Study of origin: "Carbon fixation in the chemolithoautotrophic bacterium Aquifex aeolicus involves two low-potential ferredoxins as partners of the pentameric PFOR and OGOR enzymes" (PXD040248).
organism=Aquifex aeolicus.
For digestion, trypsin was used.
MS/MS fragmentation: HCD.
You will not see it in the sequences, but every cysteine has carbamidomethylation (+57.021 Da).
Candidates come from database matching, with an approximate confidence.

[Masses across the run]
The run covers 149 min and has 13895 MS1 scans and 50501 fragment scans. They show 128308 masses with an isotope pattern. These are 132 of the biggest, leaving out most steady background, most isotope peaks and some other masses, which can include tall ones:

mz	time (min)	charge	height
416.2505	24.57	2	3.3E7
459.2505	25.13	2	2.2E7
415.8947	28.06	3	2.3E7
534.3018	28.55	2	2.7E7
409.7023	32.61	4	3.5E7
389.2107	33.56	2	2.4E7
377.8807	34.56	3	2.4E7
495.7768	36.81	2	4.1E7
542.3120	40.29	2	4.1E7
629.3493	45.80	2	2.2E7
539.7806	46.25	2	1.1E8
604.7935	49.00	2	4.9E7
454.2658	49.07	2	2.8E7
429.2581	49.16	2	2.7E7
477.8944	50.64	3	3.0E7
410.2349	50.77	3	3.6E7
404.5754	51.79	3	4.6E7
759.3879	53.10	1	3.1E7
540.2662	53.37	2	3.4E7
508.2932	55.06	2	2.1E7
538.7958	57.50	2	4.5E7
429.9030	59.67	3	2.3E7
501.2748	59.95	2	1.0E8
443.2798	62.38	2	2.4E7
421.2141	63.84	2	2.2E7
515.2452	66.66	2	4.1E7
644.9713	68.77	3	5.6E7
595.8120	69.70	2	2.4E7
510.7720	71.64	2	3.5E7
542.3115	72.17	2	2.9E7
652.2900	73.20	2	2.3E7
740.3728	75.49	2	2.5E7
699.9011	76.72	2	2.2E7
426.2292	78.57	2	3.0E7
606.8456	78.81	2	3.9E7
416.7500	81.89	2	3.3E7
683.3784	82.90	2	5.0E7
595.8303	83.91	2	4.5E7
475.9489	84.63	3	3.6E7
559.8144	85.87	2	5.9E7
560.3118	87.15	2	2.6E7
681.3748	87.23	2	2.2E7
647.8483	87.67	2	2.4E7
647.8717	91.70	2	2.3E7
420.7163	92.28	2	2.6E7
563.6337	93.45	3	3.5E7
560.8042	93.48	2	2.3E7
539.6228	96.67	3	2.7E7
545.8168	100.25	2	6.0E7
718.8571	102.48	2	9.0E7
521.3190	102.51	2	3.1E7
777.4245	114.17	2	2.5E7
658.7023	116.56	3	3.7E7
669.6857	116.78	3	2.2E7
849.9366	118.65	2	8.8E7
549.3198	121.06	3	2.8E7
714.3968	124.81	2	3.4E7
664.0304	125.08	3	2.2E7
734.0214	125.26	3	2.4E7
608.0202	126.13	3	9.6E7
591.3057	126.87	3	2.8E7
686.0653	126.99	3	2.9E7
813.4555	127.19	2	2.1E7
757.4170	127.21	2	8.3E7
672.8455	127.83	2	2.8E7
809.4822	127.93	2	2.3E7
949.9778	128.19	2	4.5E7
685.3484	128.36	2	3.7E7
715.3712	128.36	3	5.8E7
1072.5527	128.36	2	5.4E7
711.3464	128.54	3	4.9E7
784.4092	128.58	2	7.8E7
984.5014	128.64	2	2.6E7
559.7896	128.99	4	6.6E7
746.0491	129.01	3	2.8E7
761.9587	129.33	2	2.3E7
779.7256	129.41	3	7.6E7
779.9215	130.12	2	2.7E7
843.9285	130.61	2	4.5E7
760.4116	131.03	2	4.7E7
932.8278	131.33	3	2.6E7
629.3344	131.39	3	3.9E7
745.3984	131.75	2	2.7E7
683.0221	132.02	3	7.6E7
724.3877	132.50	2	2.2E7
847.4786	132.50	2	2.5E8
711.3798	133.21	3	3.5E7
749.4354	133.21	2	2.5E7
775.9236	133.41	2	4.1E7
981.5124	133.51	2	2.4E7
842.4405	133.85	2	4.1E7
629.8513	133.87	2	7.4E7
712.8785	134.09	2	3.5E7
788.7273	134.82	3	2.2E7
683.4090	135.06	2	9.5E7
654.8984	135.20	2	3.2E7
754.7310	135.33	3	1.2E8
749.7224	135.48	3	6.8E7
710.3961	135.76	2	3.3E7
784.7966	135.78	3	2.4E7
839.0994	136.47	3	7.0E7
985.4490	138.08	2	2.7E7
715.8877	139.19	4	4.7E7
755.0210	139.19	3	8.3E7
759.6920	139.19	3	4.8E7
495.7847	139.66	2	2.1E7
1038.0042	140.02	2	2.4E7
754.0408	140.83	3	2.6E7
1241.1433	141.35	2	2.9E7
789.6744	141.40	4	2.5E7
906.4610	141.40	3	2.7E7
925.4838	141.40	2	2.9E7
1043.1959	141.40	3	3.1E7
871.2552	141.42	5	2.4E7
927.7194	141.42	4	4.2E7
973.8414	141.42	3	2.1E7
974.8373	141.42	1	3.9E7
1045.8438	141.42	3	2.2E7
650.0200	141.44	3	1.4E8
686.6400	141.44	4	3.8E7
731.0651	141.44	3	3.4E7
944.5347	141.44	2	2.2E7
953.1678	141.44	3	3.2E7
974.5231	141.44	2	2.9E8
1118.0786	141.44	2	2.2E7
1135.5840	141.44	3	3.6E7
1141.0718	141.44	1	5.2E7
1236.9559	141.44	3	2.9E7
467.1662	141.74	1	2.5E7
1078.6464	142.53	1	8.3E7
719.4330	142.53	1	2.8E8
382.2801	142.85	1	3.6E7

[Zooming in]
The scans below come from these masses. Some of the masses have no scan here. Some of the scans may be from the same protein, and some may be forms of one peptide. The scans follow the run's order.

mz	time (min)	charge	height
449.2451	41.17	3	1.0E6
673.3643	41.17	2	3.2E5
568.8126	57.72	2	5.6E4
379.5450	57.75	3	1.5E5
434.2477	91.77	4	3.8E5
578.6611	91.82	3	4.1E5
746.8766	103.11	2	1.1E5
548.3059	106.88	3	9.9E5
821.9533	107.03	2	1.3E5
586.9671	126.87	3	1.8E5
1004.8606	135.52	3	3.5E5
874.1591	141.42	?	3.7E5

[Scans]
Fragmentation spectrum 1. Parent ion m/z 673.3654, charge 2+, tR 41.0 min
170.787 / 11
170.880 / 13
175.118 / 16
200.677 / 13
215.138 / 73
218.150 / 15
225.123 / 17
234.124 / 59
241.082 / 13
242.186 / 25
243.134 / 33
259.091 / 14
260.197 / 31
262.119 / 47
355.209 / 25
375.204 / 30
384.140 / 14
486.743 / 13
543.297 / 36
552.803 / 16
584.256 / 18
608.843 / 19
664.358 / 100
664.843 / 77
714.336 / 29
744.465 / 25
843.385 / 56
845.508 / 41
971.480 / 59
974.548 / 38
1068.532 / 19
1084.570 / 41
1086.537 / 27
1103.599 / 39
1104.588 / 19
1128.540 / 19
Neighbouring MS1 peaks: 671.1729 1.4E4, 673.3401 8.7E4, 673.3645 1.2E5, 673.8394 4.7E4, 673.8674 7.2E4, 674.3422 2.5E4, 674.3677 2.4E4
Explained peaks: y2 +IK at 260.197, y6 at 744.465, y7 +T at 845.508, y8 +E at 974.548, y9 +E at 1103.599, y10(2+) +L at 608.843, b2 +EL at 243.134, b9 at 1086.537, y2-H2O at 242.186, y9-H2O(2+) at 543.297, b2-H2O at 225.123, b5-H2O at 584.256, b9-H2O at 1068.532, a2 at 215.138, prec-H2O(2+) at 664.358, prec-NH3(2+) at 664.843, EE-H2O internal at 241.082, EE internal at 259.091
Best candidate: ELEETKEQVIK, secure, 99%
Looks chimeric with: NFLKETEEHAK/2 at m/z 673.34, with y2 at 218.150, b2 at 262.119, y3 at 355.209, b3 at 375.204, y7 at 843.385, y8 at 971.480, y9 at 1084.570, b9 at 1128.540

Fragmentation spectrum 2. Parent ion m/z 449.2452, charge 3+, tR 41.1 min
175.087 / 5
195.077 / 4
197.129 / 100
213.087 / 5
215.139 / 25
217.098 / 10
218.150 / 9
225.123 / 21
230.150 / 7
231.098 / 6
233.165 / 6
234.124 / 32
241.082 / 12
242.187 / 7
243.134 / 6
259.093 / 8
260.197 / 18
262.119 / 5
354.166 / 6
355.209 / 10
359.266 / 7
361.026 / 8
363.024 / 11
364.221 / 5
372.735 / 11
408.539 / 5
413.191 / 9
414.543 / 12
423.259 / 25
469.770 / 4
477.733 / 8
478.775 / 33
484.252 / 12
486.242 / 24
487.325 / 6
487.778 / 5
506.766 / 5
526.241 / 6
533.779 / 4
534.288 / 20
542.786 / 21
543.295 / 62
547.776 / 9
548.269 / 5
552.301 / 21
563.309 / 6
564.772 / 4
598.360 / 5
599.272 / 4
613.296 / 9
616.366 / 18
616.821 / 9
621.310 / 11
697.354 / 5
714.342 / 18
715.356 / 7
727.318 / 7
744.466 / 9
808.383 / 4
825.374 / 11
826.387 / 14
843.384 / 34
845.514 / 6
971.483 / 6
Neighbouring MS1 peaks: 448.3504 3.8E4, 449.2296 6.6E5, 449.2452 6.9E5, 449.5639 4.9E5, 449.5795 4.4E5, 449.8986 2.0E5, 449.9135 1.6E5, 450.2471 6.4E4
Same neutral mass as scan 1, in a different charge state and at about the same time. Recurring here: scan 1's b2, y2, y6 and y7.
Explained peaks: y2 +IK at 260.197, y3 +V at 359.266, y4 +Q at 487.325, y5 +E at 616.366, y6 +K at 744.466, y6(2+) at 372.735, y7 +T at 845.514, y7(2+) at 423.259, y8(2+) +E at 487.778, y9(2+) +E at 552.301, b2 +EL at 243.134, y2-H2O at 242.187, y5-H2O at 598.360, y6-NH3(2+) at 364.221, y8-H2O(2+) at 478.775, y9-H2O(2+) at 543.295, b2-H2O at 225.123, b3-H2O at 354.166, a2 at 215.139
Best candidate: ELEETKEQVIK, secure, 99%
Looks chimeric with: NFLKETEEHAK/3 at m/z 449.23, with y2 at 218.150, b2 at 262.119, y3 at 355.209, y4 at 484.252, y5 at 613.296, y6 at 714.342, y7 at 843.384, y8 at 971.483

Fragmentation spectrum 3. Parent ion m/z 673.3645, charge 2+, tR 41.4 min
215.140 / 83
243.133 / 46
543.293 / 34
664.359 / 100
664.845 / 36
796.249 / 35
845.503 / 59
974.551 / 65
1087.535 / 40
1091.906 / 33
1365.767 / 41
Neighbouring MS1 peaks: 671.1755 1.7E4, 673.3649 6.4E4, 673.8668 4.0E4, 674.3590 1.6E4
The same precursor as scan 1 and at about the same time. Recurring here: scan 1's b2, y7 and y8.
Explained peaks: y7 at 845.503, y8 +E at 974.551, b2 +EL at 243.133, y9-H2O(2+) at 543.293, a2 at 215.140, prec-H2O(2+) at 664.359, prec-NH3(2+) at 664.845
Best candidate: ELEETKEQVIK, probable, 90%

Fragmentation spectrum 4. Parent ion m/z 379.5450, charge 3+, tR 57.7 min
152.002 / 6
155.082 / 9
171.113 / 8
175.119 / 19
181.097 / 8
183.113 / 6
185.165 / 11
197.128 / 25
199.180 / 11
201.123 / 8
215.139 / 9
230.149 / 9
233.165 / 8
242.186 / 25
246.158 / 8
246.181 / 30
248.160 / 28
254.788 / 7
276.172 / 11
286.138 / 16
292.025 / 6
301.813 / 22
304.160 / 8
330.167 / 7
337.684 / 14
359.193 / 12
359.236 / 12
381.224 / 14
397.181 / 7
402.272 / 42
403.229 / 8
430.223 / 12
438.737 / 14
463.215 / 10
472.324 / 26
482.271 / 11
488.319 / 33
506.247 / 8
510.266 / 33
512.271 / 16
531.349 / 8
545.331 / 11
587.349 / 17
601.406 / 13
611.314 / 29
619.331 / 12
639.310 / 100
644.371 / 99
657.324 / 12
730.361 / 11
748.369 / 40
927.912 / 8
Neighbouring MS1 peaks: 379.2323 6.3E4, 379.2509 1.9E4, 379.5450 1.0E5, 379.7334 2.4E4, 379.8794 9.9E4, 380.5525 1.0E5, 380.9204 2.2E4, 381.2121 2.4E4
Explained peaks: y2 +TK at 248.160, y4 +EE at 506.247, y5 +L at 619.331, y6 +E at 748.369, y7(2+) +K at 438.737, y8(2+) +F at 512.271, y2-H2O at 230.149, y3-H2O at 359.193, y6-H2O at 730.361, y7-NH3(2+) at 430.223, a2 at 233.165
Best candidate: LFKELEETK, secure, 98%

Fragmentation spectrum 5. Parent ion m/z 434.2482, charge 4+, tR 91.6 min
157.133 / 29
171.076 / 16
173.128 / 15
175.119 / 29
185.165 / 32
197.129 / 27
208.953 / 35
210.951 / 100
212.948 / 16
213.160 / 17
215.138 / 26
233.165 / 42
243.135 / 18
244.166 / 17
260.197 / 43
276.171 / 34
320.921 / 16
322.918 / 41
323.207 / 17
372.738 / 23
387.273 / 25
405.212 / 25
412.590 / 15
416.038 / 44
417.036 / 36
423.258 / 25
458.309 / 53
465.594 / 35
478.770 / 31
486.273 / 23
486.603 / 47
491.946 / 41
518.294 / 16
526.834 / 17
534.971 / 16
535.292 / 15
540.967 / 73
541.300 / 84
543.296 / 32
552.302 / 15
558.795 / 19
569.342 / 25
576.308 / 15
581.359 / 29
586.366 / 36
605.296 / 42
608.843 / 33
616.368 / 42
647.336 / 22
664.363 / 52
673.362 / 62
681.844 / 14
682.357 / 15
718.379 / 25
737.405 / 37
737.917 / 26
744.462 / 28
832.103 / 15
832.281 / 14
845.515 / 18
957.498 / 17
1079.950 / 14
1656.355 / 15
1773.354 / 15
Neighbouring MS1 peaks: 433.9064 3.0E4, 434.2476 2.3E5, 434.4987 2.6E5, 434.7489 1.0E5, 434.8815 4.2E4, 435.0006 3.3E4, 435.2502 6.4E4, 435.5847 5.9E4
Relative to scan 1, this peptide measures about 388.25 Da heavier. The peaks in common include that scan's y2, y6, y7 and y10(2+).
Explained peaks: y2 +IK at 260.197, y4(2+) +QV at 244.166, y5 +E at 616.368, y6 +K at 744.462, y6(2+) at 372.738, y7 +T at 845.515, y7(2+) at 423.258, y9(2+) +EE at 552.302, y10(2+) +L at 608.843, y11(2+) +E at 673.362, y12(2+) +K at 737.405, y12(3+) at 491.946, y13(3+) +F at 540.967, b4 at 518.294, y8-H2O(2+) at 478.770, y9-H2O(2+) at 543.296, y11-H2O(2+) at 664.363, a2 at 233.165, FKE internal at 405.212, y13(3+)+i at 541.300
Best candidate: LFKELEETKEQVIK, secure, 99%

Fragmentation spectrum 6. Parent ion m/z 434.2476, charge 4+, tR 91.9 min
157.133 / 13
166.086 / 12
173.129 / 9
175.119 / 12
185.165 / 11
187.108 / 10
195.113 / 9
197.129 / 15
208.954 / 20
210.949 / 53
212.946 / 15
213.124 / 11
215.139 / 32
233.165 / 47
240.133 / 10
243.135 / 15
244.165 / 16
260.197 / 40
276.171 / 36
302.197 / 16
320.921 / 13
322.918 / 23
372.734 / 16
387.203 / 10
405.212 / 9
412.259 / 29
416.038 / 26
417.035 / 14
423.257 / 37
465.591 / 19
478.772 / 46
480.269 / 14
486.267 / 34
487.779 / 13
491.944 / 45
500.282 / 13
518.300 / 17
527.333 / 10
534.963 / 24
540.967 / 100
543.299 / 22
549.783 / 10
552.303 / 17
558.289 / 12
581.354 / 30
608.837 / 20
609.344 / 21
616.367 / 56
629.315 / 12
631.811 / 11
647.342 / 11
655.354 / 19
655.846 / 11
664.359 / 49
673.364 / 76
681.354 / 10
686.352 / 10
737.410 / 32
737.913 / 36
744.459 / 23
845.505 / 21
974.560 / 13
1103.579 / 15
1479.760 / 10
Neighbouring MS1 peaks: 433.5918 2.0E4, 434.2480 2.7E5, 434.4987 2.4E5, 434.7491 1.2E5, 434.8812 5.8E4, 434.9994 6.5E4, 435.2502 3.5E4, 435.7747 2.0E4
Same precursor as scan 5 and at about the same time. Recurring here: scan 5's y7, y7(2+), y9(2+), y10(2+), y11(2+), y12(2+), y12(3+) and y13(3+).
Explained peaks: y2 +IK at 260.197, y4(2+) +QV at 244.165, y5 +E at 616.367, y6 +K at 744.459, y6(2+) at 372.734, y7 +T at 845.505, y7(2+) at 423.257, y8 +E at 974.560, y8(2+) at 487.779, y9 +E at 1103.579, y9(2+) at 552.303, y10(2+) +L at 608.837, y11(2+) +E at 673.364, y12(2+) +K at 737.410, y12(3+) at 491.944, y13(3+) +F at 540.967, b4 at 518.300, y8-H2O(2+) at 478.772, y9-H2O(2+) at 543.299, y11-H2O(2+) at 664.359, b4-H2O at 500.282, a2 at 233.165, EL-CO internal at 215.139, EL internal at 243.135, FK internal at 276.171, FKE-H2O internal at 387.203, FKE internal at 405.212, y10(2+)+i at 609.344, y12(2+)+i at 737.913
Best candidate: LFKELEETKEQVIK, secure, 99%

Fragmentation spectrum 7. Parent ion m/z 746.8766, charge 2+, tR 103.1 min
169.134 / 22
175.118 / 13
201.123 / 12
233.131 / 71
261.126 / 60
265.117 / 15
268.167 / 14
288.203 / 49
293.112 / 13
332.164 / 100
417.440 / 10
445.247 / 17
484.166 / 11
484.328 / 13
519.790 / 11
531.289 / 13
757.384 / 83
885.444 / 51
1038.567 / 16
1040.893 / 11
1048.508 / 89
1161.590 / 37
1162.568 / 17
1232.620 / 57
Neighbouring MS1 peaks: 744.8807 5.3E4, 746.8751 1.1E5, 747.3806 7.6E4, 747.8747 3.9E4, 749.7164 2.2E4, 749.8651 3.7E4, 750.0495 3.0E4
Explained peaks: y1 +R at 175.118, y2 +L at 288.203, y5 +AGD at 531.289, y7 +PE at 757.384, y8 +Q at 885.444, y9 +Y at 1048.508, y10 +L at 1161.590, y11 +A at 1232.620, b2 +M(ox)I at 261.126, b3 +A at 332.164, b4 +L at 445.247, b3-CH4SO at 268.167, a2 at 233.131
Best candidate: M(ox)IALYQPEAGDLR, secure, 99%

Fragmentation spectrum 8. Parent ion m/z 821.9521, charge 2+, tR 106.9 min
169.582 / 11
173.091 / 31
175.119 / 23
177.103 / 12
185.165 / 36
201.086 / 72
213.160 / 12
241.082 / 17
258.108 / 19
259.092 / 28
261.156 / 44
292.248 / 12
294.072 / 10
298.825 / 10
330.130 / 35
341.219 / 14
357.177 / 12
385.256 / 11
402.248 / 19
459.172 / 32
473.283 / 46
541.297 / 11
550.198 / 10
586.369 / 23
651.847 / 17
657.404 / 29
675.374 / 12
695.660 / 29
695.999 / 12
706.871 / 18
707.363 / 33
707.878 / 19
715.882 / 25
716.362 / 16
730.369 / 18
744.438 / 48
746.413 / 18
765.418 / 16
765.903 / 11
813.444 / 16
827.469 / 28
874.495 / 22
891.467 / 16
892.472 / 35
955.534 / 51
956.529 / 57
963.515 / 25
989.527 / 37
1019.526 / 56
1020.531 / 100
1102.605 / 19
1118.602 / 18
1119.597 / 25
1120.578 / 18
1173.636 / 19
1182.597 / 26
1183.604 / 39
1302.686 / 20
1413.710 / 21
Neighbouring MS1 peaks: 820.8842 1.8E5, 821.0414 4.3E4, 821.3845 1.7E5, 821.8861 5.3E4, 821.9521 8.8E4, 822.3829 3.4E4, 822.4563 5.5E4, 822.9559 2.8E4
Explained peaks: y2 +NK at 261.156, y6 at 675.374, y7 +A at 746.413, y8 +K at 874.495, y9 +D at 989.527, y10 +I at 1102.605, y11 +A at 1173.636, y12 +E at 1302.686, y12(2+) at 651.847, y13(2+) +Q at 715.882, y14(2+) +V at 765.418, b2 +LV at 213.160, b3 +Q at 341.219, b5 +EA at 541.297, y13-NH3 at 1413.710, y13-H2O(2+) at 706.871, y13-NH3(2+) at 707.363, a2 at 185.165, prec-NH3(2+) at 813.444, VQE internal at 357.177
Best candidate: LVQEAIDKATEALNK, secure, 99%
Looks chimeric with: AEEEYGAM(ox)SAIAGAVR/2 at m/z 820.88, with y1 at 175.119, b2 at 201.086, b3 at 330.130, y4 at 402.248, b4 at 459.172, y5 at 473.283, y6 at 586.369, y7 at 657.404, y8 at 744.438, y9 at 891.467, y11 at 1019.526, y12 at 1182.597

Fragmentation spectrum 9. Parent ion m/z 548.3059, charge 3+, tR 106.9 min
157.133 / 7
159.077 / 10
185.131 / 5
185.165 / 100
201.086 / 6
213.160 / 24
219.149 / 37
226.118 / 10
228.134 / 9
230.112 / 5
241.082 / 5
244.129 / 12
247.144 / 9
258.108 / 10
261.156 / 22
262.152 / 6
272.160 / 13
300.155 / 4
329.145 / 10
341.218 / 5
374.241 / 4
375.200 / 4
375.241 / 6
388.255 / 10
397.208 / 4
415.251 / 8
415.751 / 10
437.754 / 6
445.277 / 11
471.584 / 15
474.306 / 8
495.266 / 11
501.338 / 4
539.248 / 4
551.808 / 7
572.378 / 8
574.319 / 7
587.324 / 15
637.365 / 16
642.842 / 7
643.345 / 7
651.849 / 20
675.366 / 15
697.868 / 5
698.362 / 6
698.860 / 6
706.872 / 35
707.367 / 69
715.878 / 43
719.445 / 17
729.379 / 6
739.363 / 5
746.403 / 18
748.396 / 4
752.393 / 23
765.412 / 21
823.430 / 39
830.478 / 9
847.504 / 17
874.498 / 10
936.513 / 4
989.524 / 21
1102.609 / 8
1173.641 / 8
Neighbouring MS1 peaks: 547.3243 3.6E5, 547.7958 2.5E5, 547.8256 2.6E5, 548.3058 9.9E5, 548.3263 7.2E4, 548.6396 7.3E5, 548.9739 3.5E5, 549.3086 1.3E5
The same neutral mass as scan 8, at another charge and at about the same time. The peaks in common include that scan's y7, y8, y9, y10, y11, y12(2+), y13(2+) and y14(2+).
Explained peaks: y2 +NK at 261.156, y3 +L at 374.241, y4 +A at 445.277, y5 +E at 574.319, y6 +T at 675.366, y7 +A at 746.403, y8 +K at 874.498, y8(2+) at 437.754, y9 +D at 989.524, y9(2+) at 495.266, y10 +I at 1102.609, y10(2+) at 551.808, y11 +A at 1173.641, y11(2+) at 587.324, y12(2+) +E at 651.849, y13(2+) +Q at 715.878, y14(2+) +V at 765.412, b2 +LV at 213.160, b3 +Q at 341.218, y2-NH3 at 244.129, y7-NH3 at 729.379, y12-H2O(2+) at 642.842, y13-H2O(2+) at 706.872, y13-NH3(2+) at 707.367, a2 at 185.165, EA internal at 201.086, VQ internal at 228.134, QE-CO internal at 230.112, QE internal at 258.108, AID internal at 300.155, QEA internal at 329.145, y12-H2O(2+)+i at 643.345
Best candidate: LVQEAIDKATEALNK, secure, 99%
Looks chimeric with: FVQFAIAAVK/2 at m/z 547.32, with b2 at 247.144, b3 at 375.200, y4 at 388.255, y5 at 501.338, y6 at 572.378, y7 at 719.445, y8 at 847.504

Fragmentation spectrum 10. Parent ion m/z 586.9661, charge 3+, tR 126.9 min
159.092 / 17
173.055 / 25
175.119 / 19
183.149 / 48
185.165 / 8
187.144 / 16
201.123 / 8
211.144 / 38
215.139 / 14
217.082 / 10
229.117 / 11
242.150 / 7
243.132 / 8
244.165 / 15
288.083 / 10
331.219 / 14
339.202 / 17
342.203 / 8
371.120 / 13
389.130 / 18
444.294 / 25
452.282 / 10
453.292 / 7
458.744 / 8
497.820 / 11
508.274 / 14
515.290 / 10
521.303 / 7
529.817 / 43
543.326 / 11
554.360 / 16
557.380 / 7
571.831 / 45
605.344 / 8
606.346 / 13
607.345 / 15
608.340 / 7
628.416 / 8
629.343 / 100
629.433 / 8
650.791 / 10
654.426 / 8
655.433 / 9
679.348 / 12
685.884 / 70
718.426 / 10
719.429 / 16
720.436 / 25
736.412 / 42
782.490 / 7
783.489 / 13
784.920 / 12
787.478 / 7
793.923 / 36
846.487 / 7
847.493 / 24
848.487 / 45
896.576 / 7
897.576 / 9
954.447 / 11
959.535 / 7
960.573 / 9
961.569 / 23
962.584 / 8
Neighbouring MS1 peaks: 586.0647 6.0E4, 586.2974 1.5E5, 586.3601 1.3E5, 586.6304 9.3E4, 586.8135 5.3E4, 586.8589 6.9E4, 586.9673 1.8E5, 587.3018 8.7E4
Explained peaks: y1 +R at 175.119, y2 +R at 331.219, y7(2+) at 458.744, y8(2+) +L at 515.290, y9(2+) +L at 571.831, y10(2+) +D at 629.343, y11(2+) +I at 685.884, y12(2+) +T at 736.412, y13(2+) +D at 793.923, b2 +GD at 173.055, b3 +D at 288.083, b4 +T at 389.130, y13-H2O(2+) at 784.920, b4-H2O at 371.120, b9-H2O at 954.447, IDL internal at 342.203
Best candidate: GDDTIDLLEVDIERR, secure, 99%

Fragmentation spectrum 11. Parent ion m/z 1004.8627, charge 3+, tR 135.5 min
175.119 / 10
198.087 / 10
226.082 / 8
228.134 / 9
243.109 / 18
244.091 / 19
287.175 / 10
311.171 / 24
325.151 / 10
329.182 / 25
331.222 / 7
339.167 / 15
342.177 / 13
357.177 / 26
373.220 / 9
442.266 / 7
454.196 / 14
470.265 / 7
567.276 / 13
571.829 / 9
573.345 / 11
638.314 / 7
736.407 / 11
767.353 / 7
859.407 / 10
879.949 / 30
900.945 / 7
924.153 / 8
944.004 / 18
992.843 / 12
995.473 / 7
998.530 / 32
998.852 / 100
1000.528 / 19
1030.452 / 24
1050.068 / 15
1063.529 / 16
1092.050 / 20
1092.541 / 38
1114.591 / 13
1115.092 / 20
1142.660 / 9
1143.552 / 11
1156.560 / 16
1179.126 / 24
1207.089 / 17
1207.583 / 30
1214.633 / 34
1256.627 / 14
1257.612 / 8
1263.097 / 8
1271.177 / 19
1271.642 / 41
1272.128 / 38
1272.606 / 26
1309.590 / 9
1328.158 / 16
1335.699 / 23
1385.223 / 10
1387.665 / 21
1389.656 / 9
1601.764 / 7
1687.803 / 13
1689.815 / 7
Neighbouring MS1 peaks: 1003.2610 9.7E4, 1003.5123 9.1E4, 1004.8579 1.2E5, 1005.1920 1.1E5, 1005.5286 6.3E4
Explained peaks: y1 +R at 175.119, y2 +R at 331.222, y4 +IE at 573.345, y4(2+) at 287.175, y9 at 1142.660, y9(2+) at 571.829, y12(2+) +TID at 736.407, y15(2+) +GDD at 879.949, y16(2+) +K at 944.004, y17(2+) +I at 1000.528, y18(2+) +V at 1050.068, y19(2+) +E at 1114.591, y20(2+) +E at 1179.126, y21(2+) +A at 1214.633, y22(2+) +L at 1271.177, y23(2+) +E at 1335.699, y24(2+) +V at 1385.223, b2 +QN at 243.109, b3 +V at 342.177, b2-NH3 at 226.082, b3-NH3 at 325.151, b4-NH3 at 454.196, b5-NH3 at 567.276, b6-NH3 at 638.314, b7-NH3 at 767.353, b9-NH3 at 995.473, prec-H2O(3+) at 998.530, prec-NH3(3+) at 998.852, y19(2+)+i at 1115.092
Best candidate: QNVELAEEVIKGDDTIDLLEVDIERR picked at isotope +1, probable, 90%

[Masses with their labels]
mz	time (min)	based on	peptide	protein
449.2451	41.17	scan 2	ELEETKEQVIK	phoU
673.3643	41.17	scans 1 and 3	ELEETKEQVIK	phoU
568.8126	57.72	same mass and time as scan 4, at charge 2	LFKELEETK	phoU
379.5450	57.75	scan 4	LFKELEETK	phoU
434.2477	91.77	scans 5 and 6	LFKELEETKEQVIK	phoU
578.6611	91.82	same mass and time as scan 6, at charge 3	LFKELEETKEQVIK	phoU
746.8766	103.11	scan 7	M(ox)IALYQPEAGDLR	phoU
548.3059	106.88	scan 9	LVQEAIDKATEALNK	phoU
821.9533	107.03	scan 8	LVQEAIDKATEALNK	phoU
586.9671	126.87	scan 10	GDDTIDLLEVDIERR	phoU
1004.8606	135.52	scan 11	QNVELAEEVIKGDDTIDLLEVDIERR picked at isotope +1	phoU
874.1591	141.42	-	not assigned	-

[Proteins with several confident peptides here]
- Scans 1, 2, 3, 4, 5, 6, 7, 8, 9, 10 and 11: 7 peptides of Phosphate-specific transport system accessory protein PhoU homolog (phoU, O67053). These scans cover residues 3-16, 20-60 and 64-76 of its 221 residues.